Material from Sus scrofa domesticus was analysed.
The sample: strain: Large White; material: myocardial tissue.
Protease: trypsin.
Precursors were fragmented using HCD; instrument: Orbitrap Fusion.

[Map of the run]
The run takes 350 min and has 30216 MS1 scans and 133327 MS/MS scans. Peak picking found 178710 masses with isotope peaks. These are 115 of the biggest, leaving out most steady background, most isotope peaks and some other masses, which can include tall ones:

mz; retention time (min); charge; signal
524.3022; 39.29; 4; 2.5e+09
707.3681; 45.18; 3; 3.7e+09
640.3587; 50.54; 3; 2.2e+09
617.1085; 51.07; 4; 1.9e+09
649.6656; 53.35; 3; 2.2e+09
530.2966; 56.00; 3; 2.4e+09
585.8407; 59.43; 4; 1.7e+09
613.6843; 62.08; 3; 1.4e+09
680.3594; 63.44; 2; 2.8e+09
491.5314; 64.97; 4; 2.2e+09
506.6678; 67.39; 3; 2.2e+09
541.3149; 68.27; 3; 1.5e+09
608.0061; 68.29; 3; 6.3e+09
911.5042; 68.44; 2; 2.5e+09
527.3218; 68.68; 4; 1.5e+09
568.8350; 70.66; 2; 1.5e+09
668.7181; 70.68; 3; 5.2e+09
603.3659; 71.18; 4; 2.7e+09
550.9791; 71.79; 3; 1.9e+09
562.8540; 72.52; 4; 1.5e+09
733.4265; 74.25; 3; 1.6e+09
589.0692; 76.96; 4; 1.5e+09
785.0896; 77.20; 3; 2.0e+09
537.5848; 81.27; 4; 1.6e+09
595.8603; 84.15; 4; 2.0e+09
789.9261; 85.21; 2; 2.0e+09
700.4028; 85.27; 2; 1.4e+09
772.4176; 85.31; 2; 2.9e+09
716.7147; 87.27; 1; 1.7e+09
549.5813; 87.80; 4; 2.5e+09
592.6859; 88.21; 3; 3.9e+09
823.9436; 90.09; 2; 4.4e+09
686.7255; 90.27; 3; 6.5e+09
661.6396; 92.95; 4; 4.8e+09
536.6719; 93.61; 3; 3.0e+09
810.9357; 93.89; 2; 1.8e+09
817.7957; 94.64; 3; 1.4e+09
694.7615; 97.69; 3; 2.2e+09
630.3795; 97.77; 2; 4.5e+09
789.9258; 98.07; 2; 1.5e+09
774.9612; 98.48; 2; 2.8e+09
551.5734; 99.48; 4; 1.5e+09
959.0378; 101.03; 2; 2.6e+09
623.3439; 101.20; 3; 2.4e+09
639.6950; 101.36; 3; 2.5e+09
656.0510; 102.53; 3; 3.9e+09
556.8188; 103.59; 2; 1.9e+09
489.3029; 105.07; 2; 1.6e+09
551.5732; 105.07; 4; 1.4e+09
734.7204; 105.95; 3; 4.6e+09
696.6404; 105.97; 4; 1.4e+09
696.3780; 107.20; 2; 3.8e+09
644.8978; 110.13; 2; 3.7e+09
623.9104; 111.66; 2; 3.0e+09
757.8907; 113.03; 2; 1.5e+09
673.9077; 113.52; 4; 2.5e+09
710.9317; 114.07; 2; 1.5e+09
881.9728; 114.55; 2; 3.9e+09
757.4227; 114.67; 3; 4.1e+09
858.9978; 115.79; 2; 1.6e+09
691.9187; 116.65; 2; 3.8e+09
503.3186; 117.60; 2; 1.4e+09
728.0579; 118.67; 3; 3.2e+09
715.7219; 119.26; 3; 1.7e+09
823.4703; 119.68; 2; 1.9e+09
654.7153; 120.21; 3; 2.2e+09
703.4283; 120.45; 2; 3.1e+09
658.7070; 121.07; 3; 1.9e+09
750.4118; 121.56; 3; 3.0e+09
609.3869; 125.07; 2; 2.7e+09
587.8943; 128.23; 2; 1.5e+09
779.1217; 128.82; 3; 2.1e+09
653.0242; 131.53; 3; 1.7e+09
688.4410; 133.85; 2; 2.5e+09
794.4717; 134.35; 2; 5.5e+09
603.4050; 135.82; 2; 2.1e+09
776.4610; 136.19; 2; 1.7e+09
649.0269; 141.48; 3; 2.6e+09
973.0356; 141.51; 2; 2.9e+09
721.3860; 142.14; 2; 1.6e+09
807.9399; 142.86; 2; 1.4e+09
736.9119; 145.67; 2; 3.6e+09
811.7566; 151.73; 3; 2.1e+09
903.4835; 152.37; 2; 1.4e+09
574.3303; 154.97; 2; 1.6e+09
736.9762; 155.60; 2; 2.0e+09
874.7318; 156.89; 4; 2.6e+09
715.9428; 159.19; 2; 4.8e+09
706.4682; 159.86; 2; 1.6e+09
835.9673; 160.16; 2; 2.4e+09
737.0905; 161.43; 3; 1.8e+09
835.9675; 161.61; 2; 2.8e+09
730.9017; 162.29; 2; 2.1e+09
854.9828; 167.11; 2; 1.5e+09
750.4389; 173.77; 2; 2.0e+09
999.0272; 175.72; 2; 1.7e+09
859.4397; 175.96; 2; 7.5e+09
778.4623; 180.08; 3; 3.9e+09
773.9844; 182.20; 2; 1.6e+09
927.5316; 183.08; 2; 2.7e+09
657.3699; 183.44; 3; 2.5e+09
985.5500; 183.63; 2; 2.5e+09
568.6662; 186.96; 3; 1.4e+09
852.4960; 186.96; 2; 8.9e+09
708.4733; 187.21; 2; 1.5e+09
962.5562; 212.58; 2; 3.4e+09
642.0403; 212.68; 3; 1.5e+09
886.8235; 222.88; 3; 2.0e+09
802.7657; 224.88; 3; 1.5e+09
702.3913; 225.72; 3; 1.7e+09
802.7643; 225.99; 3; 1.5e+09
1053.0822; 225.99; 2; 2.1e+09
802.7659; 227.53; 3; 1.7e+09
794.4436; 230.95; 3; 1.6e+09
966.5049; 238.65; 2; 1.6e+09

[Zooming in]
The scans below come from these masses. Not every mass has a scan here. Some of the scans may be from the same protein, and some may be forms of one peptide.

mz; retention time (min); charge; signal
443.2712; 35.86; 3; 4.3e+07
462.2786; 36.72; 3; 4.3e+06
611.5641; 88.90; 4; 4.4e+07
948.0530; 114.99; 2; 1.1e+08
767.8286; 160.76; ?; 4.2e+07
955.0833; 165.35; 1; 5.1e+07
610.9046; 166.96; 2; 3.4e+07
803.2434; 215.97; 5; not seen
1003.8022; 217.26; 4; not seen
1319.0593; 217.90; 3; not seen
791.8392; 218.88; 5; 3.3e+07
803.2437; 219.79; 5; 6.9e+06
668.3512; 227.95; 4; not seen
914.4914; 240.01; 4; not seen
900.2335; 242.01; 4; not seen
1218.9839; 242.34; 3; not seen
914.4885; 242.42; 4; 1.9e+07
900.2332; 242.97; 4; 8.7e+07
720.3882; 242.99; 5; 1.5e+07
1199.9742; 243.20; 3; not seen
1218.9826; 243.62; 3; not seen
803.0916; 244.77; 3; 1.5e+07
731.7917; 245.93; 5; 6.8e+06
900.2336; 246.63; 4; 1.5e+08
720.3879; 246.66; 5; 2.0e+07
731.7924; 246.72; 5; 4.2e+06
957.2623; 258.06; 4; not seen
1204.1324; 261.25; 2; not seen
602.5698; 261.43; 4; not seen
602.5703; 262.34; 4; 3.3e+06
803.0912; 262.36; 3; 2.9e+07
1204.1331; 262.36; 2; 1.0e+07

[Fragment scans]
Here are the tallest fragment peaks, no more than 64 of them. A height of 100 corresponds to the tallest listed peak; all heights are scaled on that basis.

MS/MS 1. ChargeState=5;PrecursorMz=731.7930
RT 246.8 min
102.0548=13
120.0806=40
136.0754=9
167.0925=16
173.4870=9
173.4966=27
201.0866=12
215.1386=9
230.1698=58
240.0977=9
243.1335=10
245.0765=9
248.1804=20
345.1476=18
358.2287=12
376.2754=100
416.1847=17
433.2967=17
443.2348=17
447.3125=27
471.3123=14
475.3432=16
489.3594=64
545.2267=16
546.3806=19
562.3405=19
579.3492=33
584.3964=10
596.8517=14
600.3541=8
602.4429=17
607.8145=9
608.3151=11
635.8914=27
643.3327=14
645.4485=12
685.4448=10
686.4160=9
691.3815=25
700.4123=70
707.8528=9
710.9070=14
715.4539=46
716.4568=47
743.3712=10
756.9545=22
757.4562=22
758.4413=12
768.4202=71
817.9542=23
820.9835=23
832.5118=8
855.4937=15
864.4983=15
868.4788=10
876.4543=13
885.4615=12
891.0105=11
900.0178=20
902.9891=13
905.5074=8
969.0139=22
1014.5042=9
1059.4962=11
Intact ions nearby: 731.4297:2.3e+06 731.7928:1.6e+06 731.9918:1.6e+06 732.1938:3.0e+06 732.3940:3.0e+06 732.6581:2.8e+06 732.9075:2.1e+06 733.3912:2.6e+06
Interpreted peaks: 376.28: y1 | 700.41: b8++ | 230.17: intact tag | 579.35: b6++ | 635.89: b7++ | 691.38: y4 | 820.98: b10++ | 757.46: b9++ isotope | 756.95: b9++ | 900.02: b12++ | 562.34: y3 | 433.30: y2 | 443.23: y5++ | 864.50: b11++ | 855.49: b11-H2O++ | 643.33: y9++ | 471.31: b2 | 102.05: Imm-E | 358.23: b1 | 885.46: y5 | 608.32: y8++ isotope | 891.01: b12-H2O++ | 743.37: y11++ | 607.81: y8++ | 707.85: y10++ | 1014.50: y6 | 600.35: b3
What it could be:
1. (tmt)-QLEAEK(tmt)LELQSALEEAEASLEH(cam)EEGK(tmt) | high
Protein: Myosin-7 (MYH7, P79293)

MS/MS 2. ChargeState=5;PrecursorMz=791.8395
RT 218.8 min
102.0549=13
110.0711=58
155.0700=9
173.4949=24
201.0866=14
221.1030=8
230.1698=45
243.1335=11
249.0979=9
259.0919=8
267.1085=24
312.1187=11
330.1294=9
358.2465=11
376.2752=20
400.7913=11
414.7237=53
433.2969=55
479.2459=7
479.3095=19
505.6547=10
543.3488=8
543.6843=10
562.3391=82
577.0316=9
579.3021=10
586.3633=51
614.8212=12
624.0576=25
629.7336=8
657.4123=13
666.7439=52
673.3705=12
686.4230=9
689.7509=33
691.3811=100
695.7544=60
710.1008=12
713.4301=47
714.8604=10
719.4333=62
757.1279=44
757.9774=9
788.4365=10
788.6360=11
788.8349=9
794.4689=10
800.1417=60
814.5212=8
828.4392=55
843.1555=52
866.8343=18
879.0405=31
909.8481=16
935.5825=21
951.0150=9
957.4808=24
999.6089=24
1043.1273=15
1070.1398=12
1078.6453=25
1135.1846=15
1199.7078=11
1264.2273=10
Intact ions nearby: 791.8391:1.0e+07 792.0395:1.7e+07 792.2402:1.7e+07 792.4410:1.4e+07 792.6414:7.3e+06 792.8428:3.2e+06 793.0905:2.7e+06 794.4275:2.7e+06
Relative to scan 1, this peptide measures about 300.23 Da heavier. Shared peaks include that scan's y1, y2, y3 and y4.
Interpreted peaks: 691.38: y4 | 562.34: y3 | 719.43: b13+++ | 695.75: b12+++ | 800.14: b15+++ | 110.07: Imm-H | 433.30: y2 | 828.44: y5 | 414.72: y5++ | 843.16: b16+++ | 666.74: b11+++ | 586.36: b9+++ | 230.17: intact tag | 757.13: b14+++ | 879.04: b9++ | 1078.65: b13++ | 624.06: b10+++ | 957.48: y6 | 999.61: b11++ | 267.11: EH internal | 935.58: b10++ | 376.28: y1 | 479.31: b4++ | 866.83: b17+++ | 909.85: b18+++ | 1135.18: b14++ | 1043.13: b12++ | 201.09: EA internal | 102.05: Imm-E | 614.82: y9++ | 673.37: y4-H2O | 1070.14: b13-NH3++ | 243.13: LE internal | 1199.71: b15++ | 358.25: b2++ | 312.12: EAE-H2O internal | 788.64: parent-NH3^5 isotope | 1264.23: b16++ | 714.86: y11++ | 505.65: b7+++ | 579.30: y8++ | 788.44: parent-NH3^5 | 543.68: b8+++ isotope | 788.83: parent-NH3^5 2nd isotope | 330.13: EAE internal | 249.10: EH-H2O internal | 757.98: b7++ | 259.09: EE internal | 543.35: b8+++ | 814.52: b8++ | 479.25: y6++
What it could be:
1. (tmt)-K(tmt)QLEAEK(tmt)LELQSALEEAEASLEHEEGK(tmt) | very high
Protein: Myosin-7 (MYH7, P79293)

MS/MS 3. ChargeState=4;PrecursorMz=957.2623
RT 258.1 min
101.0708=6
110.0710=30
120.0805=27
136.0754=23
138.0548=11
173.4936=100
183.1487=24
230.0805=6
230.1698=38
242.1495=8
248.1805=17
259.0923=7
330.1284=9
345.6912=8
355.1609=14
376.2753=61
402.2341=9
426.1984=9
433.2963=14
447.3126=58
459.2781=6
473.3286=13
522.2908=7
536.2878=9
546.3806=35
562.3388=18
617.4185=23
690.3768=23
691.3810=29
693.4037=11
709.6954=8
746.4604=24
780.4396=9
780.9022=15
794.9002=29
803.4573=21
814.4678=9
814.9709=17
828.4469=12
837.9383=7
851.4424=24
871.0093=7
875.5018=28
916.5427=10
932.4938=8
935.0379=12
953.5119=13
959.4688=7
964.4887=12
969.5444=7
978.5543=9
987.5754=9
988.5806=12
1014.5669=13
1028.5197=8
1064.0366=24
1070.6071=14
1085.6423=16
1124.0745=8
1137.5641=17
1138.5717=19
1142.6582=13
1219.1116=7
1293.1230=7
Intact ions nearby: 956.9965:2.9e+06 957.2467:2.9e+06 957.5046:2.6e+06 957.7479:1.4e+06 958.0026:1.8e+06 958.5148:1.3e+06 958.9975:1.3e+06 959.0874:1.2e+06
Interpreted peaks: -
What it could be: not identified

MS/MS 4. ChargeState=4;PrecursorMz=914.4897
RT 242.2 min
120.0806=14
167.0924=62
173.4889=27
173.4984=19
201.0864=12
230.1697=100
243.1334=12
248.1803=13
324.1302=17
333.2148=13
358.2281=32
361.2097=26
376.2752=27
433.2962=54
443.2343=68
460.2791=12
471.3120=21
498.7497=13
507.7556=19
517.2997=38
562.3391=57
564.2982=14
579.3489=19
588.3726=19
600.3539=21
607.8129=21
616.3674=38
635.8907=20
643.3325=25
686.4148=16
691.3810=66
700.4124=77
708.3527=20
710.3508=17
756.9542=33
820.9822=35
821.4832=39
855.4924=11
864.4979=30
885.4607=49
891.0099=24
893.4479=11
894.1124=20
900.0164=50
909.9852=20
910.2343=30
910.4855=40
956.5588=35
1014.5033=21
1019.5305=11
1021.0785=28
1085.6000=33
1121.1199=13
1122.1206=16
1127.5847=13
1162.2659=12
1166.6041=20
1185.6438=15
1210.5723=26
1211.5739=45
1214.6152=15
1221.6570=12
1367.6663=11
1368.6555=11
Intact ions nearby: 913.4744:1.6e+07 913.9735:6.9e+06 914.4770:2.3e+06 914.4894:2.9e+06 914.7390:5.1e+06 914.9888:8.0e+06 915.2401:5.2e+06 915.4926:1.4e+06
Same neutral mass as scan 1, at another charge, but 5 min earlier. Recurring here: scan 1's y2, y3, y4, y5, y5++, y6, y8++ and y9++.
Interpreted peaks: 230.17: intact tag | 700.41: b8++ | 443.23: y5++ | 691.38: y4 | 562.34: y3 | 433.30: y2 | 900.02: b12++ | 885.46: y5 | 910.49: parent-NH3++++ isotope | 821.48: b10++ isotope | 956.56: b13++ | 820.98: b10++ | 756.95: b9++ | 1085.60: b15++ | 358.23: b1 | 864.50: b11++ | 910.23: parent-NH3++++ | 1021.08: b14++ | 376.28: y1 | 643.33: y9++ | 891.01: b12-H2O++ | 607.81: y8++ | 471.31: b2 | 600.35: b3 | 1014.50: y6 | 635.89: b7++ | 909.99: parent-H2O++++ | 507.76: y6++ | 579.35: b6++ | 324.13: EH(cam) internal | 1214.62: y8 | 1185.64: b17++ | 564.30: y7++ | 498.75: y6-H2O++ | 1121.12: b16++ | 1127.58: y7 | 243.13: LE internal | 201.09: EA internal | 855.49: b11-H2O++
What it could be:
1. (tmt)-QLEAEK(tmt)LELQSALEEAEASLEH(cam)EEGK(tmt) | high
Protein: Myosin-7 (MYH7, P79293)

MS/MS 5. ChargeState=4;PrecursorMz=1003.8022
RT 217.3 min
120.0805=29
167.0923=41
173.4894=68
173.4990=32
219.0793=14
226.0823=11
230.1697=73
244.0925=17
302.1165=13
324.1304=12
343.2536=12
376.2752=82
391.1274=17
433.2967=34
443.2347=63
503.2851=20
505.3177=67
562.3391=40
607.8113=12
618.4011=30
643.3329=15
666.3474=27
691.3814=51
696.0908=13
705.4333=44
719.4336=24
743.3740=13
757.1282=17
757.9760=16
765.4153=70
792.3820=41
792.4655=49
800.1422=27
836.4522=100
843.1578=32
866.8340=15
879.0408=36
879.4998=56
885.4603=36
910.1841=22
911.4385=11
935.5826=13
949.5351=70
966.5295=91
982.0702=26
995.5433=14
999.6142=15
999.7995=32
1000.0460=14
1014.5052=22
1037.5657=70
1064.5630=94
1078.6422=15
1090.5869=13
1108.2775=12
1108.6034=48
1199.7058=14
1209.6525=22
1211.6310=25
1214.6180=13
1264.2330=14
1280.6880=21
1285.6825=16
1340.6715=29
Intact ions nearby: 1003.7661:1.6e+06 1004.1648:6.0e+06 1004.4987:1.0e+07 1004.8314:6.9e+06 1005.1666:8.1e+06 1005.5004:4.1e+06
Compared with scan 2, this peptide measures about 57.02 Da heavier. Recurring here: that scan's b15+++, b16++, b16+++, b17+++, y1, y2, y3 and y4. Moved by the same mass, divided by the ion's charge: scan 2's y5 to 885.46, y5++ to 443.23, y6 to 1014.51, y8++ to 607.81, y9++ to 643.33.
Interpreted peaks: 376.28: y1 | 230.17: intact tag | 443.23: y5++ | 691.38: y4 | 562.34: y3 | 879.04: b9++ | 885.46: y5 | 433.30: y2 | 843.16: b16+++ | 800.14: b15+++ | 719.43: b13+++ | 1014.51: y6 | 757.13: b14+++ | 757.98: b7++ | 866.83: b17+++ | 999.61: b11++ | 1078.64: b13++ | 643.33: y9++ | 1264.23: b16++ | 1199.71: b15++ | 1214.62: y8 | 743.37: y11++ | 935.58: b10++ | 607.81: y8++
What it could be:
1. (tmt)-K(tmt)QLEAEK(tmt)LELQSALEEAEASLEH(cam)EEGK(tmt) | high
Protein: Myosin-7 (MYH7, P79293)

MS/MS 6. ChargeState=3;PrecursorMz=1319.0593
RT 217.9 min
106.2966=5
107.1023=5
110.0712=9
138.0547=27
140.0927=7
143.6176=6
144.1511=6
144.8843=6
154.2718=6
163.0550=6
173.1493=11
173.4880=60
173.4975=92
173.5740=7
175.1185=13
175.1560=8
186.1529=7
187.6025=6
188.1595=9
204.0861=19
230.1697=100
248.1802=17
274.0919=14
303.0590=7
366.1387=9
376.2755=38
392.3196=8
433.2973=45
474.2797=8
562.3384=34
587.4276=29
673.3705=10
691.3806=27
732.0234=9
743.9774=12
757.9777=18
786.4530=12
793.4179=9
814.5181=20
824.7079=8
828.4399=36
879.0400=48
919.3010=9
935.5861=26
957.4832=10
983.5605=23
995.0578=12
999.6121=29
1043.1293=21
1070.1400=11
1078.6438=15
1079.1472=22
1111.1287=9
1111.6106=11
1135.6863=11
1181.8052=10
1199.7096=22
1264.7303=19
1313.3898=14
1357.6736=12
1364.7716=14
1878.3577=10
Same neutral mass as scan 2, at another charge. Recurring here: that scan's b13++, b15++, y1, y2, y3, y4, y5 and y6.
Interpreted peaks: 230.17: intact tag | 879.04: b9++ | 433.30: y2 | 376.28: y1 | 828.44: y5 | 562.34: y3 | 999.61: b11++ | 587.43: b1 | 691.38: y4 | 935.59: b10++ | 1199.71: b15++ | 1079.15: b13++ isotope | 1043.13: b12++ | 814.52: b8++ | 757.98: b7++ | 1078.64: b13++ | 1313.39: parent-NH3+++ | 1357.67: y10 | 1070.14: b13-NH3++ | 957.48: y6 | 673.37: y4-H2O | 110.07: Imm-H
What it could be:
1. (tmt)-K(tmt)QLEAEK(tmt)LELQSALEEAEASLEHEEGK(tmt) | very high
Protein: Myosin-7 (MYH7, P79293)

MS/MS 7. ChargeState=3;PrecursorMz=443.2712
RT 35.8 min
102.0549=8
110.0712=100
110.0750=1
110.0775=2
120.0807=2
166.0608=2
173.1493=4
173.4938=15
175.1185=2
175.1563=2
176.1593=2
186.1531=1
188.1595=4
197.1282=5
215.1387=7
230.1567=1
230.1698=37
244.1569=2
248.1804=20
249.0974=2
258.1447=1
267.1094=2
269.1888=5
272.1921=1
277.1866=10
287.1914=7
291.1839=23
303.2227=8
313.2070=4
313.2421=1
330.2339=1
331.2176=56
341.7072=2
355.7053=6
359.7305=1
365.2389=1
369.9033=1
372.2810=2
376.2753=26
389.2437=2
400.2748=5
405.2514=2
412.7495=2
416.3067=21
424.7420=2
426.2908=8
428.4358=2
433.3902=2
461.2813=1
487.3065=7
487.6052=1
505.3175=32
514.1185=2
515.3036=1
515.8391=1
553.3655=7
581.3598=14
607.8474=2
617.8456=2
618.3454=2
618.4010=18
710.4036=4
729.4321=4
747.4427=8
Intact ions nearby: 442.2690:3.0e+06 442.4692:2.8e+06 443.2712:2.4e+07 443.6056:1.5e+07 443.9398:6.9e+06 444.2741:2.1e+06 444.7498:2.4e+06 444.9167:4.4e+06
Interpreted peaks: 110.07: Imm-H | 331.22: b1 | 230.17: intact tag | 505.32: y2 | 376.28: y1 | 291.18: b3++ | 416.31: a2 | 618.40: y3 | 581.36: b3 | 303.22: a1 | 102.05: Imm-E | 426.29: b2-H2O | 747.44: y4 | 487.31: y2-H2O | 553.37: a3 | 355.71: b4++ | 710.40: b4 | 729.43: y4-H2O | 249.10: HE-H2O internal | 267.11: HE internal | 244.16: y2-H2O++
What it could be:
1. (tmt)-TIHELEK(tmt) | high
Protein: Myosin-7 (MYH7, P79293)

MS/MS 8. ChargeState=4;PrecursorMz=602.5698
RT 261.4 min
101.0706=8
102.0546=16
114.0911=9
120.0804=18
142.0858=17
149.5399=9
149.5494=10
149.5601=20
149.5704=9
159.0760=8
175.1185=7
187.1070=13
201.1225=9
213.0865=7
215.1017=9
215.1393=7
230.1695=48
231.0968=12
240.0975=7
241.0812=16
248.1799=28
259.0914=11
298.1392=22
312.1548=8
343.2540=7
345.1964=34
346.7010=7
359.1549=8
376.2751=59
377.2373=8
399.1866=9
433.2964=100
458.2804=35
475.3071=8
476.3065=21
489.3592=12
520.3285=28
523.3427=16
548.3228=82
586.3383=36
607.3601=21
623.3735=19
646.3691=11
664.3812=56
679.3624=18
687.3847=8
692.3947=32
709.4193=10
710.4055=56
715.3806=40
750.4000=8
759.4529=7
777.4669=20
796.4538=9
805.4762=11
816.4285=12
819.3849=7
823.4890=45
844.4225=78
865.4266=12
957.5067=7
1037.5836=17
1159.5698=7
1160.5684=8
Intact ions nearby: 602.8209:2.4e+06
Interpreted peaks: 433.30: y2 | 844.42: b5 | 376.28: y1 | 664.38: y5 | 230.17: intact tag | 715.38: b4 | 586.34: b3 | 458.28: b2 | 345.20: b1 | 520.33: y3 | 607.36: y4 | 777.47: y6 | 102.05: Imm-E | 241.08: EE-H2O internal | 816.43: a5 | 231.10: TE internal | 646.37: y5-H2O | 259.09: EE internal | 201.12: IS internal | 359.15: TEQ internal | 1160.57: b8 isotope | 687.38: a4 | 101.07: Imm-Q | 213.09: TE-H2O internal | 957.51: b6 | 759.45: y6-H2O | 1159.57: b8 | 215.14: LT internal
What it could be:
1. (tmt)-N(deam)LQEEISDLTEQLGSSGK(tmt) | very high
Protein: Myosin-7 (MYH7, P79293)

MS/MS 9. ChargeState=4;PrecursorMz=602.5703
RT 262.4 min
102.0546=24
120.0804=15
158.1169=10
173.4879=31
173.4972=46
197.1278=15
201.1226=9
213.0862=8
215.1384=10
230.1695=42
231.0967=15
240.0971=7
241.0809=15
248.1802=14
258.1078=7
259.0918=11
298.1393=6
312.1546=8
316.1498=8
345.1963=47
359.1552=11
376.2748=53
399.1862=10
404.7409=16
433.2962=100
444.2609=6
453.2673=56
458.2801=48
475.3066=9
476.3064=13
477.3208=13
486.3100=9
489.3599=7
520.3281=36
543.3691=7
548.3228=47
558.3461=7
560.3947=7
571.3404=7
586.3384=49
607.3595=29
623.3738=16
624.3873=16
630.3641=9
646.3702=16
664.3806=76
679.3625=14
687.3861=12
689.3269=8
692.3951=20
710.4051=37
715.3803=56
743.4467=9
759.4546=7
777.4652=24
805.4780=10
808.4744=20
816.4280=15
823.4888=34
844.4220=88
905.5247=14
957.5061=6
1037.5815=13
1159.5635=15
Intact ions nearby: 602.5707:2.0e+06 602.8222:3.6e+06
The same precursor as scan 8. The peaks in common include that scan's b6, b8, y1, y2, y3, y4, y5 and y6.
Interpreted peaks: 433.30: y2 | 844.42: b5 | 664.38: y5 | 453.27: y7++ | 715.38: b4 | 376.27: y1 | 586.34: b3 | 458.28: b2 | 345.20: b1 | 230.17: intact tag | 520.33: y3 | 607.36: y4 | 102.05: Imm-E | 777.47: y6 | 646.37: y5-H2O | 241.08: EE-H2O internal | 1159.56: b8 | 816.43: a5 | 231.10: TE internal | 197.13: LT-H2O internal | 905.52: y7 | 687.39: a4 | 359.16: TEQ internal | 259.09: EE internal | 215.14: LT internal | 201.12: IS internal | 316.15: ISD internal | 213.09: TE-H2O internal | 759.45: y6-H2O | 558.35: a3 | 240.10: QE-H2O internal | 258.11: QE internal | 444.26: y7-H2O++ | 298.14: ISD-H2O internal | 957.51: b6
What it could be:
1. (tmt)-N(deam)LQEEISDLTEQLGSSGK(tmt) | very high
Protein: Myosin-7 (MYH7, P79293)

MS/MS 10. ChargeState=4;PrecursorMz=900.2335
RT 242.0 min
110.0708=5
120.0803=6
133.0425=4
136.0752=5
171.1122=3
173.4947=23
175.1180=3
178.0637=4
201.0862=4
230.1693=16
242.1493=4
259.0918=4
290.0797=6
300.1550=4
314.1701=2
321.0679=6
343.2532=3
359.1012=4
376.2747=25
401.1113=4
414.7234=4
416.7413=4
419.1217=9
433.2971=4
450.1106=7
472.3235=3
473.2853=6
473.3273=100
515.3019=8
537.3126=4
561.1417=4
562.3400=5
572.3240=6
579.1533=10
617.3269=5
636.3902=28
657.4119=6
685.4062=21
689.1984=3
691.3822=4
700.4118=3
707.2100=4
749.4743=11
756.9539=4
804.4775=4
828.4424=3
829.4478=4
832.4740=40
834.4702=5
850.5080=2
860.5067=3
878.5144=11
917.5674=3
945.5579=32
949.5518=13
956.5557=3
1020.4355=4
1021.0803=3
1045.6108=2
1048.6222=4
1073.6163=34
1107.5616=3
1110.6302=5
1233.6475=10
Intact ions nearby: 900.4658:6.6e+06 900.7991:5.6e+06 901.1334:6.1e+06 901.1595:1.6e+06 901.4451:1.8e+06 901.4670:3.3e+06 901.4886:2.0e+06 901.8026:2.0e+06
Relative to scan 1, the neutral mass is about 57.02 Da lighter. Shared peaks include scan 1's b8++, b9++, y1, y2, y3 and y4. Shifted by that mass, divided by the ion's charge: scan 1's y5 to 828.44, y5++ to 414.72.
Interpreted peaks: 376.27: y1 | 230.17: intact tag | 110.07: Imm-H | 562.34: y3 | 691.38: y4 | 414.72: y5++ | 756.95: b9++ | 433.30: y2 | 829.45: y5 isotope | 828.44: y5 | 700.41: b8++ | 956.56: b13++ | 1021.08: b14++
What it could be:
1. (tmt)-QLEAEK(tmt)LELQSALEEAEASLEHEEGK(tmt) | high
Protein: Myosin-7 (MYH7, P79293)
Probably mixed in: (tmt)-LGDGLFLQC(cam)C(cam)EEVAELYPK(tmt) [z=3] - 473.33: y2 | 515.30: b3 | 572.32: b4 | 636.39: y3 | 685.41: b5 | 749.47: y4 | 832.47: b6 | 878.51: y5 | 945.56: b7 | 949.55: y6 | 1048.62: y7 | 1073.62: b8 | 1233.65: b9

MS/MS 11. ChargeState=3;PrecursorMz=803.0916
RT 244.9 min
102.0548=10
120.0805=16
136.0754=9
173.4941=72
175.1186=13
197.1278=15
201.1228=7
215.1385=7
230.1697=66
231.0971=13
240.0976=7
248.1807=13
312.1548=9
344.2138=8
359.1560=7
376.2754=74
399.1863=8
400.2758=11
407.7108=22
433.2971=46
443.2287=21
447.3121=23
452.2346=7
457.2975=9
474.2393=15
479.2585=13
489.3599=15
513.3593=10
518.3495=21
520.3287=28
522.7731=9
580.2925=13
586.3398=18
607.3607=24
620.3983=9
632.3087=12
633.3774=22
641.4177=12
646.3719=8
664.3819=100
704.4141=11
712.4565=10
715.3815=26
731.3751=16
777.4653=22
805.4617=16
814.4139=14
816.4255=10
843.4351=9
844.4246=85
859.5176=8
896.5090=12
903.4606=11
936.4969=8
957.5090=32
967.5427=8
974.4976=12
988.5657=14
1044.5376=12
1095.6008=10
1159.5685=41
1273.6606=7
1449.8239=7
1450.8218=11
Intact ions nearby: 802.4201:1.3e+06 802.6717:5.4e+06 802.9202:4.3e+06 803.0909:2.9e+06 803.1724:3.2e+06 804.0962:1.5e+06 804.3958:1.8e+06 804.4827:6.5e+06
The same neutral mass as scan 9, at another charge, but 17 min earlier. A modification may sit on another residue here, which would move the fragments between the two sites. Shared peaks include scan 9's b6, b8, y1, y2, y3, y4, y5 and y6.
Interpreted peaks: 664.38: y5 | 844.42: b5 | 376.28: y1 | 230.17: intact tag | 433.30: y2 | 1159.57: b8 | 957.51: b6 | 520.33: y3 | 715.38: b4 | 607.36: y4 | 777.47: y6 | 586.34: b3 | 197.13: LT-H2O internal | 231.10: TE internal | 1044.54: b7 | 816.43: a5 | 102.05: Imm-E | 457.30: b2 | 646.37: y5-H2O | 344.21: b1 | 201.12: IS internal | 215.14: LT internal | 359.16: TEQ internal
What it could be:
1. (tmt)-NLQ(deam)EEISDLTEQLGSSGK(tmt) | very high
Protein: Myosin-7 (MYH7, P79293)

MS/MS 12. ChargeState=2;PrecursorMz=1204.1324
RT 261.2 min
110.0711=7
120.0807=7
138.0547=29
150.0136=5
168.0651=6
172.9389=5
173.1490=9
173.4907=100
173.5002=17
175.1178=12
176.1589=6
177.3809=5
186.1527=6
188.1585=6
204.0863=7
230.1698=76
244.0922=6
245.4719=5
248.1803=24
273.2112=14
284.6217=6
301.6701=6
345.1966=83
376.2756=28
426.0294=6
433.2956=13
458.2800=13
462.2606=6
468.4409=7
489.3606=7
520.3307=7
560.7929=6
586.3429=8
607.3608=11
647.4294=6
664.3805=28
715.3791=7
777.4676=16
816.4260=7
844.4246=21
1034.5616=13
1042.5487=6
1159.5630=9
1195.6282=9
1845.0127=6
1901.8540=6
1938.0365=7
Same neutral mass as scan 8, in a different charge state and at about the same time. Recurring here: scan 8's b5, b8, y1, y2, y3, y4, y5 and y6.
Interpreted peaks: 345.20: b1 | 230.17: intact tag | 376.28: y1 | 664.38: y5 | 844.42: b5 | 777.47: y6 | 1034.56: y8 | 458.28: b2 | 433.30: y2 | 607.36: y4 | 1159.56: b8 | 1195.63: parent-NH3++ | 586.34: b3 | 520.33: y3 | 715.38: b4 | 816.43: a5
What it could be:
1. (tmt)-N(deam)LQEEISDLTEQLGSSGK(tmt) | very high
Protein: Myosin-7 (MYH7, P79293)

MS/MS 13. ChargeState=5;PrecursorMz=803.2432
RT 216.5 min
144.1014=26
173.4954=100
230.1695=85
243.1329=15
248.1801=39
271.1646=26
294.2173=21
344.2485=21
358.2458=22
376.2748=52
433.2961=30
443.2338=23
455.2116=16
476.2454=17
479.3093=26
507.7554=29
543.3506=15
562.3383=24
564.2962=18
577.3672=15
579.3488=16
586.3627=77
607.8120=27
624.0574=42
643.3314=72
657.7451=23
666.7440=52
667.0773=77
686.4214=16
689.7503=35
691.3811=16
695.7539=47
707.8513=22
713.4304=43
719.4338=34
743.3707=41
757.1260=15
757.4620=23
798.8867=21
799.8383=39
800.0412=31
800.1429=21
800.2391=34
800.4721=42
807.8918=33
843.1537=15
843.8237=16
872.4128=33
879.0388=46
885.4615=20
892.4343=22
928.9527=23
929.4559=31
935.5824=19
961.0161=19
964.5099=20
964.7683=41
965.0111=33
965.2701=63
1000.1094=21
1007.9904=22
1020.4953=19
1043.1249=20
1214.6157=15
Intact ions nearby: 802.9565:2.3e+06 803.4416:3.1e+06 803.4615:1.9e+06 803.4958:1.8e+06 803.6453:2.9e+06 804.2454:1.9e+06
The same neutral mass as scan 5, at another charge. The peaks in common include that scan's y3, y4, y5, y5++, y8, y8++, y9++ and y11++.
Interpreted peaks: 230.17: intact tag | 586.36: b9+++ | 667.08: b11+++ isotope | 643.33: y9++ | 376.27: y1 | 666.74: b11+++ | 695.75: b12+++ | 879.04: b9++ | 800.47: b15+++ isotope | 624.06: b10+++ | 743.37: y11++ | 799.84: parent-NH3^5 | 719.43: b13+++ | 800.24: parent-NH3^5 2nd isotope | 807.89: y12++ | 872.41: y13++ | 929.46: y14++ isotope | 800.04: parent-NH3^5 isotope | 433.30: y2 | 507.76: y6++ | 607.81: y8++ | 479.31: b4++ | 562.34: y3 | 928.95: y14++ | 443.23: y5++ | 757.46: b14+++ isotope | 358.25: b2++ | 707.85: y10++ | 1007.99: y16++ | 294.22: b1++ | 798.89: y12-H2O++ | 800.14: b15+++ | 885.46: y5 | 1043.12: b12++ | 935.58: b10++ | 564.30: y7++ | 691.38: y4 | 579.35: b6++ | 243.13: LE internal | 1214.62: y8 | 543.35: b8+++ | 843.15: b16+++ | 757.13: b14+++
What it could be:
1. (tmt)-K(tmt)QLEAEK(tmt)LELQSALEEAEASLEH(cam)EEGK(tmt) | high
Protein: Myosin-7 (MYH7, P79293)

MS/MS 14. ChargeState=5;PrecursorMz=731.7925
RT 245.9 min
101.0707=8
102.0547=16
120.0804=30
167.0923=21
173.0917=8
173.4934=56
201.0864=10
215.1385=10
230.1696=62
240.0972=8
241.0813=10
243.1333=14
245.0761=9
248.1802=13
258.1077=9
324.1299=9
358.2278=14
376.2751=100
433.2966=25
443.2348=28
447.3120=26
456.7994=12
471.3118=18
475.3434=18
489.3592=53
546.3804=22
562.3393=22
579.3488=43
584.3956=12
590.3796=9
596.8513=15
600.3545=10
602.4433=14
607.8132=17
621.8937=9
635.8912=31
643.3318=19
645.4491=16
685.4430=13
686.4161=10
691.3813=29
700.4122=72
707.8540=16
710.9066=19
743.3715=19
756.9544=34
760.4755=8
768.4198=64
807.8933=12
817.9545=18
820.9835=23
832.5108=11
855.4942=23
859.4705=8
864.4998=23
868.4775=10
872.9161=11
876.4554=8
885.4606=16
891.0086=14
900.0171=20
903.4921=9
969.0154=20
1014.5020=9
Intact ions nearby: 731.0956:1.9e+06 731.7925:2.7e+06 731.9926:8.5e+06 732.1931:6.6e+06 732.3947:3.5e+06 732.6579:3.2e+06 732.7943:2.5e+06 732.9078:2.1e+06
Same precursor as scan 1. Shared peaks include scan 1's y4, y5, y5++, y6, y8++, y9++, y10++ and y11++.
Interpreted peaks: 376.28: y1 | 700.41: b8++ | 230.17: intact tag | 579.35: b6++ | 756.95: b9++ | 635.89: b7++ | 691.38: y4 | 443.23: y5++ | 433.30: y2 | 820.98: b10++ | 855.49: b11-H2O++ | 864.50: b11++ | 562.34: y3 | 900.02: b12++ | 643.33: y9++ | 743.37: y11++ | 471.31: b2 | 607.81: y8++ | 885.46: y5 | 102.05: Imm-E | 707.85: y10++ | 243.13: LE internal | 358.23: b1 | 891.01: b12-H2O++ | 807.89: y12++ | 201.09: EA internal | 215.14: LE-CO internal | 600.35: b3 | 1014.50: y6 | 324.13: EH(cam) internal | 173.09: EA-CO internal | 101.07: Imm-Q
What it could be:
1. (tmt)-QLEAEK(tmt)LELQSALEEAEASLEH(cam)EEGK(tmt) | high
Protein: Myosin-7 (MYH7, P79293)

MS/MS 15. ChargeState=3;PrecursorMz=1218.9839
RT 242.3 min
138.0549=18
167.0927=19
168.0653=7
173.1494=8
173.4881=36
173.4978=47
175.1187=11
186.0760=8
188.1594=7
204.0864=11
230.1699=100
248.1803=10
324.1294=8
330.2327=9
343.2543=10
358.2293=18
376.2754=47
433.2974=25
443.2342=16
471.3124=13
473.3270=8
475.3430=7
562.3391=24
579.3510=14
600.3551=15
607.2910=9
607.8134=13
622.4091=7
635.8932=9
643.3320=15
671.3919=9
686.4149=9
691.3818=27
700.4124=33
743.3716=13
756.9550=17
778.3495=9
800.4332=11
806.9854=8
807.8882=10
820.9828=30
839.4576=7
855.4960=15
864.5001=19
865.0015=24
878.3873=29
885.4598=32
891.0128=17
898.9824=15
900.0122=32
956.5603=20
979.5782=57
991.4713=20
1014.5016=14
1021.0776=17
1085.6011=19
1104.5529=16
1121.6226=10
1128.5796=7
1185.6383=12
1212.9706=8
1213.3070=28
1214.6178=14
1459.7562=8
The same neutral mass as scan 4, in a different charge state and at about the same time. The peaks in common include scan 4's y3, y4, y5, y5++, y6, y8, y8++ and y9++.
Interpreted peaks: 230.17: intact tag | 376.28: y1 | 700.41: b8++ | 900.01: b12++ | 885.46: y5 | 820.98: b10++ | 1213.31: parent-NH3+++ | 691.38: y4 | 433.30: y2 | 865.00: b11++ isotope | 562.34: y3 | 956.56: b13++ | 864.50: b11++ | 1085.60: b15++ | 358.23: b1 | 756.96: b9++ | 1021.08: b14++ | 891.01: b12-H2O++ | 443.23: y5++ | 643.33: y9++ | 855.50: b11-H2O++ | 600.36: b3 | 579.35: b6++ | 1214.62: y8 | 1014.50: y6 | 743.37: y11++ | 471.31: b2 | 607.81: y8++ | 1185.64: b17++ | 800.43: b5 | 807.89: y12++ | 330.23: a1 | 671.39: b4 | 635.89: b7++ | 324.13: EH(cam) internal | 1212.97: parent-H2O+++
What it could be:
1. (tmt)-QLEAEK(tmt)LELQSALEEAEASLEH(cam)EEGK(tmt) | high
Protein: Myosin-7 (MYH7, P79293)

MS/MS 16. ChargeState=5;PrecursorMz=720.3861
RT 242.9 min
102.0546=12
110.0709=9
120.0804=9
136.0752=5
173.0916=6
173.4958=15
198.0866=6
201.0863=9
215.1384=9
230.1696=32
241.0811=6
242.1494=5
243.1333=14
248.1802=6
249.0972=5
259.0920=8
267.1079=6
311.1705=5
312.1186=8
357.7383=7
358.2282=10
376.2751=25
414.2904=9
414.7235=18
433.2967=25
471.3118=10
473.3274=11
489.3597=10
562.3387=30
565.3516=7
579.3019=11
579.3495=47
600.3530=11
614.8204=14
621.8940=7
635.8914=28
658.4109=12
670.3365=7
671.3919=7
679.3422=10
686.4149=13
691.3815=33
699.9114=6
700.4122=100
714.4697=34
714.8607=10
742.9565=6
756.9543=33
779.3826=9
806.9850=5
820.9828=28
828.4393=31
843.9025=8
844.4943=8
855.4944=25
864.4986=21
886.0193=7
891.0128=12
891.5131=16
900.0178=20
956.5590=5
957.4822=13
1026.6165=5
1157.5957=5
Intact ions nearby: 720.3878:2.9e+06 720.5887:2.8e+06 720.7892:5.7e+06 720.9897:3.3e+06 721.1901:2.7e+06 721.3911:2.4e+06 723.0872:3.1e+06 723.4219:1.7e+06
The same neutral mass as scan 10, in a different charge state. The peaks in common include that scan's b9++, b13++, y1, y2, y3, y4, y5 and y5++.
Interpreted peaks: 700.41: b8++ | 579.35: b6++ | 756.95: b9++ | 691.38: y4 | 230.17: intact tag | 828.44: y5 | 562.34: y3 | 635.89: b7++ | 820.98: b10++ | 433.30: y2 | 855.49: b11-H2O++ | 376.28: y1 | 864.50: b11++ | 900.02: b12++ | 414.72: y5++ | 891.51: b12-NH3++ | 614.82: y9++ | 243.13: LE internal | 957.48: y6 | 102.05: Imm-E | 891.01: b12-H2O++ | 600.35: b3 | 579.30: y8++ | 471.31: b2 | 679.34: y10++ | 358.23: b1 | 714.86: y11++ | 201.09: EA internal | 110.07: Imm-H | 215.14: LE-CO internal | 779.38: y12++ | 259.09: EE internal | 843.90: y13++ | 670.34: y10-H2O++ | 671.39: b4 | 267.11: EH internal | 241.08: EE-H2O internal | 173.09: EA-CO internal | 249.10: EH-H2O internal | 956.56: b13++ | 1157.60: y8 | 242.15: LQ internal
What it could be:
1. (tmt)-QLEAEK(tmt)LELQSALEEAEASLEHEEGK(tmt) | very high
Protein: Myosin-7 (MYH7, P79293)

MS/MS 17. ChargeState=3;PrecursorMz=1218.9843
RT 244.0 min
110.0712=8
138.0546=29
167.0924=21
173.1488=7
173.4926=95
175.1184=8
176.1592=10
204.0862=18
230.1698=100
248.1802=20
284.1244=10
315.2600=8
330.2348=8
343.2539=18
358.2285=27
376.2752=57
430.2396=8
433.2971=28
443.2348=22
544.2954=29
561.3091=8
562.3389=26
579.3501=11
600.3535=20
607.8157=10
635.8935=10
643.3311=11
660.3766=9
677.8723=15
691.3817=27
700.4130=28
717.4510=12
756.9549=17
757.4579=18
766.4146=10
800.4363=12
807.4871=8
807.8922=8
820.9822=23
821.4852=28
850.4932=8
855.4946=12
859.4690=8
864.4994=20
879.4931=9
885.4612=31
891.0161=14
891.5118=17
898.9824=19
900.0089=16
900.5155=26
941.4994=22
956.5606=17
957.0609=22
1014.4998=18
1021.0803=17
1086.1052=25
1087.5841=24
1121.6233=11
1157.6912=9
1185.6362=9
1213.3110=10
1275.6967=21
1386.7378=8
Same precursor as scan 15, but 2 min later. Recurring here: that scan's y3, y4, y5, y5++, y6, y8++, y9++ and y12++.
Interpreted peaks: 230.17: intact tag | 376.28: y1 | 885.46: y5 | 700.41: b8++ | 821.49: b10++ isotope | 433.30: y2 | 691.38: y4 | 358.23: b1 | 562.34: y3 | 820.98: b10++ | 957.06: b13++ isotope | 443.23: y5++ | 864.50: b11++ | 600.35: b3 | 757.46: b9++ isotope | 1014.50: y6 | 956.56: b13++ | 1021.08: b14++ | 756.95: b9++ | 891.51: b12-NH3++ | 891.02: b12-H2O++ | 800.44: b5 | 855.49: b11-H2O++ | 643.33: y9++ | 579.35: b6++ | 1213.31: parent-NH3+++ | 635.89: b7++ | 607.82: y8++ | 1185.64: b17++ | 1157.69: b6 | 110.07: Imm-H | 807.89: y12++ | 330.23: a1
What it could be:
1. (tmt)-QLEAEK(tmt)LELQSALEEAEASLEH(cam)EEGK(tmt) | high
Protein: Myosin-7 (MYH7, P79293)

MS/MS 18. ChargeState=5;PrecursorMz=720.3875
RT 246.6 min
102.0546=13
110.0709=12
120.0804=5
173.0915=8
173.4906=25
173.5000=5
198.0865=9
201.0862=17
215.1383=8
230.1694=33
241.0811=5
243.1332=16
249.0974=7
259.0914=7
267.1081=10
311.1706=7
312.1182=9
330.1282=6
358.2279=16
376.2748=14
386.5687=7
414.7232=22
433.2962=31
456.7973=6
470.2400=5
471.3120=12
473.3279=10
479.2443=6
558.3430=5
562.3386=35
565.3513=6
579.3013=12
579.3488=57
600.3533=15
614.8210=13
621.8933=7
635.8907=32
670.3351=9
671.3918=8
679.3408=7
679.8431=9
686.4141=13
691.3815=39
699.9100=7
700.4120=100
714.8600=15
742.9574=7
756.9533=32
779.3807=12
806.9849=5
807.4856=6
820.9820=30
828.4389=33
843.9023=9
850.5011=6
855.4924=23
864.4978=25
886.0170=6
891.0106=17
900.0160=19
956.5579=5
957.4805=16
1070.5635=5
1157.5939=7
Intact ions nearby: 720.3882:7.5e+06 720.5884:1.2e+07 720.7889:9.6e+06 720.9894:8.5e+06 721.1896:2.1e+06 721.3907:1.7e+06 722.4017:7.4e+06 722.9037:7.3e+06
Same neutral mass as scan 10, in a different charge state, but 5 min later. The peaks in common include that scan's b9++, b13++, y1, y2, y3, y4, y5 and y5++.
Interpreted peaks: 700.41: b8++ | 579.35: b6++ | 691.38: y4 | 562.34: y3 | 230.17: intact tag | 828.44: y5 | 635.89: b7++ | 756.95: b9++ | 433.30: y2 | 820.98: b10++ | 864.50: b11++ | 855.49: b11-H2O++ | 414.72: y5++ | 900.02: b12++ | 891.01: b12-H2O++ | 201.09: EA internal | 358.23: b1 | 243.13: LE internal | 957.48: y6 | 600.35: b3 | 714.86: y11++ | 376.27: y1 | 614.82: y9++ | 102.05: Imm-E | 471.31: b2 | 110.07: Imm-H | 579.30: y8++ | 779.38: y12++ | 267.11: EH internal | 679.84: y10++ isotope | 843.90: y13++ | 312.12: EAE-H2O internal | 670.34: y10-H2O++ | 215.14: LE-CO internal | 173.09: EA-CO internal | 671.39: b4 | 249.10: EH-H2O internal | 259.09: EE internal | 679.34: y10++ | 1157.59: y8 | 330.13: EAE internal | 479.24: y6++ | 241.08: EE-H2O internal | 956.56: b13++ | 558.34: AEK(tmt) internal | 470.24: y6-H2O++ | 1070.56: y7
What it could be:
1. (tmt)-QLEAEK(tmt)LELQSALEEAEASLEHEEGK(tmt) | very high
Protein: Myosin-7 (MYH7, P79293)

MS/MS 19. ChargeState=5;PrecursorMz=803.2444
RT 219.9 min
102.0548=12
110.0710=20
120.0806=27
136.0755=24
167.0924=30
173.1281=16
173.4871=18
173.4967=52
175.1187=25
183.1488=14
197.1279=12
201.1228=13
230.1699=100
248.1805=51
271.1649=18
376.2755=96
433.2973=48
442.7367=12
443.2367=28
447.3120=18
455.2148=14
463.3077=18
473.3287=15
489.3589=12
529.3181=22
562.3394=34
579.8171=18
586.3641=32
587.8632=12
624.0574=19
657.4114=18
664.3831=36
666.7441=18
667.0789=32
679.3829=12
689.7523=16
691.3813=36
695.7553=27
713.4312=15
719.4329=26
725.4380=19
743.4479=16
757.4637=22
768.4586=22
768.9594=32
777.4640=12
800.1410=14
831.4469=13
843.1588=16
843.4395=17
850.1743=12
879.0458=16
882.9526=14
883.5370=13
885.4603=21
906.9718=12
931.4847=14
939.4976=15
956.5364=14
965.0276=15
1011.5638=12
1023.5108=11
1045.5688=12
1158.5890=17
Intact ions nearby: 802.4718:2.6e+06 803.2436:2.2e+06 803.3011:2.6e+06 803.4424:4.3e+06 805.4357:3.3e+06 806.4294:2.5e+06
Interpreted peaks: 230.17: intact tag | 376.28: y1 | 433.30: y2 | 691.38: y4 | 562.34: y3 | 586.36: b9+++ | 667.08: b11+++ isotope | 443.24: y5++ | 695.76: b12+++ | 719.43: b13+++ | 885.46: y5 | 110.07: Imm-H | 624.06: b10+++ | 666.74: b11+++ | 879.05: b9++ | 843.16: b16+++ | 800.14: b15+++ | 102.05: Imm-E
What it could be:
1. (tmt)-K(tmt)QLEAEK(tmt)LELQSALEEAEASLEH(cam)EEGK(tmt) | low
Protein: Myosin-7 (MYH7, P79293), if the peptide is right

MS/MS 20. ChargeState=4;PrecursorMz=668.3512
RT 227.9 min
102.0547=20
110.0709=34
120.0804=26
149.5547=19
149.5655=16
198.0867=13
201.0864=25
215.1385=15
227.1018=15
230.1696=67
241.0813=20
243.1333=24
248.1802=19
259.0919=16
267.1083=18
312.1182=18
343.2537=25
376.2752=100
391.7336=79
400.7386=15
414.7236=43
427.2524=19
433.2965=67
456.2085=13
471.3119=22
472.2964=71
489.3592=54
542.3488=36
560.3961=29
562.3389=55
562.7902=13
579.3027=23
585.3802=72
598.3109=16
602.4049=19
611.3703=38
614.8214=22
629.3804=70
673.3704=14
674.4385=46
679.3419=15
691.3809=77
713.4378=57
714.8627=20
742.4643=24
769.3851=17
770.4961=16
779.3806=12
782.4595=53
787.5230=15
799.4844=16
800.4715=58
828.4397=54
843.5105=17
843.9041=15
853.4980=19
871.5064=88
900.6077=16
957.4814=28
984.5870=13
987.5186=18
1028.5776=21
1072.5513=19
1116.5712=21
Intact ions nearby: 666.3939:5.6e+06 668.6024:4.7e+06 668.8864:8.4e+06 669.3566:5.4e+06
Compared with scan 16, the neutral mass is about 927.52 Da lighter. The peaks in common include scan 16's y5++, y6, y8++, y9++, y10++, y11++, y12++ and y13++.
Interpreted peaks: 376.28: y1 | 871.51: b6 | 691.38: y4 | 585.38: b3 | 472.30: b2 | 433.30: y2 | 230.17: intact tag | 800.47: b5 | 713.44: b4 | 562.34: y3 | 828.44: y5 | 782.46: b5-H2O | 414.72: y5++ | 110.07: Imm-H | 957.48: y6 | 343.25: b1 | 201.09: EA internal | 243.13: EL internal | 579.30: y8++ | 614.82: y9++ | 241.08: EE-H2O internal | 714.86: y11++ | 102.05: Imm-E | 853.50: b6-H2O | 267.11: EH internal | 843.51: a6 | 259.09: EE internal | 215.14: EL-CO internal | 679.34: y10++ | 843.90: y13++ | 673.37: y4-H2O | 984.59: b7 | 779.38: y12++
What it could be:
1. (tmt)-LELQSALEEAEASLEHEEGK(tmt) | very high
Protein: Myosin-7 (MYH7, P79293)
Probably mixed in: (tmt)-LGAASLGSDDPETQVVLINAIK(tmt) [z=4] - 471.31: b3 | 489.36: y2 | 542.35: b4 | 560.40: y3 | 629.38: b5 | 674.44: y4 | 742.46: b6 | 787.52: y5 | 799.48: b7 | 900.61: y6 | 1116.57: b10

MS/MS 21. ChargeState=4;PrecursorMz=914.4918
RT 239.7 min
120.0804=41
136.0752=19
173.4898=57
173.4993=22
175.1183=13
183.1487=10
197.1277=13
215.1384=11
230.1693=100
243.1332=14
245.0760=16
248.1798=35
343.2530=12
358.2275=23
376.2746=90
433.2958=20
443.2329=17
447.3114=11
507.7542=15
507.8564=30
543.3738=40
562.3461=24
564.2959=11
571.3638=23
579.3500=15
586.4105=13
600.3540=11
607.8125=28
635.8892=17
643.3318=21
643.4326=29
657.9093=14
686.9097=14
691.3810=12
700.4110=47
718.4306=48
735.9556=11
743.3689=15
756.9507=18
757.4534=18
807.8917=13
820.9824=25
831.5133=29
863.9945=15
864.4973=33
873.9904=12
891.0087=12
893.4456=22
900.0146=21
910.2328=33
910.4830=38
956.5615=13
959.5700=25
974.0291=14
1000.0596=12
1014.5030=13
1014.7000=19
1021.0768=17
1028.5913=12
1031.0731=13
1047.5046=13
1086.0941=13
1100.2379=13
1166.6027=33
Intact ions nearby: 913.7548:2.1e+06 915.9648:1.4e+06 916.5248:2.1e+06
The same neutral mass as scan 17, in a different charge state, but 4 min earlier. Shared peaks include scan 17's y1, y2, y4, y5++, y6, y8++, y9++ and y12++.
Interpreted peaks: 230.17: intact tag | 376.27: y1 | 700.41: b8++ | 910.48: parent-NH3++++ isotope | 864.50: b11++ | 910.23: parent-NH3++++ | 607.81: y8++ | 820.98: b10++ | 358.23: b1 | 643.33: y9++ | 900.01: b12++ | 433.30: y2 | 757.45: b9++ isotope | 756.95: b9++ | 1021.08: b14++ | 443.23: y5++ | 635.89: b7++ | 507.75: y6++ | 579.35: b6++ | 743.37: y11++ | 807.89: y12++ | 1014.50: y6 | 956.56: b13++ | 891.01: b12-H2O++ | 691.38: y4 | 564.30: y7++ | 600.35: b3
What it could be:
1. (tmt)-QLEAEK(tmt)LELQSALEEAEASLEH(cam)EEGK(tmt) | high
Protein: Myosin-7 (MYH7, P79293)

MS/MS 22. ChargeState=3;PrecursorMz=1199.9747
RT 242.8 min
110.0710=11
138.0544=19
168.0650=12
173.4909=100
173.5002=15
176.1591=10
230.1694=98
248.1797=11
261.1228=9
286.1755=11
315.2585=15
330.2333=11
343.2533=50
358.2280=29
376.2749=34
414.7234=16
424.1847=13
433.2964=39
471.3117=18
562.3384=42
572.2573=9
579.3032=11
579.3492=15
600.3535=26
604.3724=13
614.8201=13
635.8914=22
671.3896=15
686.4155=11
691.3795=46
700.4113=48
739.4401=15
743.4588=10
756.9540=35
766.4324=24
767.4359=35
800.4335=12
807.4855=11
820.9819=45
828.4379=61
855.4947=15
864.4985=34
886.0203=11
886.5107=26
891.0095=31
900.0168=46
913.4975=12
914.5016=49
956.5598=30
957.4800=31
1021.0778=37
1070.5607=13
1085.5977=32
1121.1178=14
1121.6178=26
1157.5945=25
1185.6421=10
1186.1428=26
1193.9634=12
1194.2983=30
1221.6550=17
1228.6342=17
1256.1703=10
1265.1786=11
The same neutral mass as scan 18, in a different charge state, but 4 min earlier. The peaks in common include that scan's y4, y5, y5++, y6, y7, y8, y8++ and y9++.
Interpreted peaks: 230.17: intact tag | 828.44: y5 | 700.41: b8++ | 900.02: b12++ | 691.38: y4 | 820.98: b10++ | 562.34: y3 | 433.30: y2 | 1021.08: b14++ | 756.95: b9++ | 376.27: y1 | 864.50: b11++ | 1085.60: b15++ | 957.48: y6 | 891.01: b12-H2O++ | 956.56: b13++ | 1194.30: parent-NH3+++ | 358.23: b1 | 1186.14: b17++ isotope | 1121.62: b16++ isotope | 600.35: b3 | 1157.59: y8 | 635.89: b7++ | 471.31: b2 | 1228.63: y9 | 414.72: y5++ | 671.39: b4 | 855.49: b11-H2O++ | 579.35: b6++ | 1121.12: b16++ | 1070.56: y7 | 614.82: y9++ | 800.43: b5 | 1193.96: parent-H2O+++ | 579.30: y8++ | 110.07: Imm-H | 330.23: a1 | 1256.17: b19-NH3++ | 1185.64: b17++
What it could be:
1. (tmt)-QLEAEK(tmt)LELQSALEEAEASLEHEEGK(tmt) | very high
Protein: Myosin-7 (MYH7, P79293)

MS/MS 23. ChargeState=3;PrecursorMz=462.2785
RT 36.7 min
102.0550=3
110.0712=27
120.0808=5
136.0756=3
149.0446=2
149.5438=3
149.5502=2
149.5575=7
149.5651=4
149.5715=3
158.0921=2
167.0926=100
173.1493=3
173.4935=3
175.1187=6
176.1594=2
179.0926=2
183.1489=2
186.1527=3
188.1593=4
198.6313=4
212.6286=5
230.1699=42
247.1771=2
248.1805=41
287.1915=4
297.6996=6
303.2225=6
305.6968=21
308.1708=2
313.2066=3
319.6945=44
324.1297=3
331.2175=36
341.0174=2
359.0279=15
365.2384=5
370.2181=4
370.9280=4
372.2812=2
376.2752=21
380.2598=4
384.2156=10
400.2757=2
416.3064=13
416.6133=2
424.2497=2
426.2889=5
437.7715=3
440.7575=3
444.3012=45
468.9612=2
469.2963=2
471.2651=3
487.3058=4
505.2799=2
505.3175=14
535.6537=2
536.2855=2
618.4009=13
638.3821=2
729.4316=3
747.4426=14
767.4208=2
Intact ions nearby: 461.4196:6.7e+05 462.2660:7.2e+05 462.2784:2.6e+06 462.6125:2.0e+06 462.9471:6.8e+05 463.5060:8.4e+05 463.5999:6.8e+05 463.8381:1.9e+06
Compared with scan 7, the neutral mass is about 57.02 Da heavier. The peaks in common include scan 7's b1, y1, y2, y3 and y4. Shifted by that mass, divided by the ion's charge: that scan's b3 to 638.38, b3++ to 319.69, b4 to 767.42, b4++ to 384.22.
Interpreted peaks: 444.30: b2 | 319.69: b3++ | 230.17: intact tag | 331.22: b1 | 110.07: Imm-H | 376.28: y1 | 505.32: y2 | 747.44: y4 | 618.40: y3 | 416.31: a2 | 384.22: b4++ | 303.22: a1 | 426.29: b2-H2O | 487.31: y2-H2O | 102.06: Imm-E | 440.76: b5++ | 324.13: H(cam)E internal | 729.43: y4-H2O | 471.27: y5++ | 638.38: b3 | 767.42: b4 | 308.17: IH(cam) internal | 505.28: b6++
What it could be:
1. (tmt)-TIH(cam)ELEK(tmt) | high
Protein: Myosin-7 (MYH7, P79293)

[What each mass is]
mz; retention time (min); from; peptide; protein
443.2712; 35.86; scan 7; (tmt)-TIHELEK(tmt); MYH7
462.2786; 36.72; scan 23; (tmt)-TIH(cam)ELEK(tmt); MYH7
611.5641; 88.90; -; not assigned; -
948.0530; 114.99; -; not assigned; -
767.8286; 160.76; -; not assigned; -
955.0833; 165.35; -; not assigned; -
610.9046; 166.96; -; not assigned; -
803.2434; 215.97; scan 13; (tmt)-K(tmt)QLEAEK(tmt)LELQSALEEAEASLEH(cam)EEGK(tmt); MYH7
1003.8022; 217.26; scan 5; (tmt)-K(tmt)QLEAEK(tmt)LELQSALEEAEASLEH(cam)EEGK(tmt); MYH7
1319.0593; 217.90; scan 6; (tmt)-K(tmt)QLEAEK(tmt)LELQSALEEAEASLEHEEGK(tmt); MYH7
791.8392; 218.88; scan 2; (tmt)-K(tmt)QLEAEK(tmt)LELQSALEEAEASLEHEEGK(tmt); MYH7
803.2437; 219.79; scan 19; (tmt)-K(tmt)QLEAEK(tmt)LELQSALEEAEASLEH(cam)EEGK(tmt) (only a guess); MYH7, if the peptide is right
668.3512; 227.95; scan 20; (tmt)-LELQSALEEAEASLEHEEGK(tmt); MYH7
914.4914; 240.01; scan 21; (tmt)-QLEAEK(tmt)LELQSALEEAEASLEH(cam)EEGK(tmt); MYH7
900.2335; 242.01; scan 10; (tmt)-QLEAEK(tmt)LELQSALEEAEASLEHEEGK(tmt); MYH7
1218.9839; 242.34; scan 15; (tmt)-QLEAEK(tmt)LELQSALEEAEASLEH(cam)EEGK(tmt); MYH7
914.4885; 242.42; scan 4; (tmt)-QLEAEK(tmt)LELQSALEEAEASLEH(cam)EEGK(tmt); MYH7
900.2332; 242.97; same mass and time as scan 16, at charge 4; (tmt)-QLEAEK(tmt)LELQSALEEAEASLEHEEGK(tmt); MYH7
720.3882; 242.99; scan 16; (tmt)-QLEAEK(tmt)LELQSALEEAEASLEHEEGK(tmt); MYH7
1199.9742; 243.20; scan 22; (tmt)-QLEAEK(tmt)LELQSALEEAEASLEHEEGK(tmt); MYH7
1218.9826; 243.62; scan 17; (tmt)-QLEAEK(tmt)LELQSALEEAEASLEH(cam)EEGK(tmt); MYH7
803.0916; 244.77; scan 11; (tmt)-NLQ(deam)EEISDLTEQLGSSGK(tmt); MYH7
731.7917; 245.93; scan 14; (tmt)-QLEAEK(tmt)LELQSALEEAEASLEH(cam)EEGK(tmt); MYH7
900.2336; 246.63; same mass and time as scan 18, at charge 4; (tmt)-QLEAEK(tmt)LELQSALEEAEASLEHEEGK(tmt); MYH7
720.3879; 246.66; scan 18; (tmt)-QLEAEK(tmt)LELQSALEEAEASLEHEEGK(tmt); MYH7
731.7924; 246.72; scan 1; (tmt)-QLEAEK(tmt)LELQSALEEAEASLEH(cam)EEGK(tmt); MYH7
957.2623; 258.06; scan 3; not assigned; -
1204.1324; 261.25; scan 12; (tmt)-N(deam)LQEEISDLTEQLGSSGK(tmt); MYH7
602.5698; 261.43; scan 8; (tmt)-N(deam)LQEEISDLTEQLGSSGK(tmt); MYH7
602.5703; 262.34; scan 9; (tmt)-N(deam)LQEEISDLTEQLGSSGK(tmt); MYH7
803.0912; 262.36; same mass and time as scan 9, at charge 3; (tmt)-N(deam)LQEEISDLTEQLGSSGK(tmt); MYH7
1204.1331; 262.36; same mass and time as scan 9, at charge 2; (tmt)-N(deam)LQEEISDLTEQLGSSGK(tmt); MYH7

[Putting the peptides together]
- Scans 1, 2, 4, 5, 6, 7, 8, 9, 10, 11, 12, 13, 14, 15, 16, 17, 18, 20, 21, 22 and 23: 5 peptides of Myosin-7 (MYH7, P79293). These scans cover residues 1504-1528 and 1531-1557 of its 1935 residues. Scan 19 may belong here too.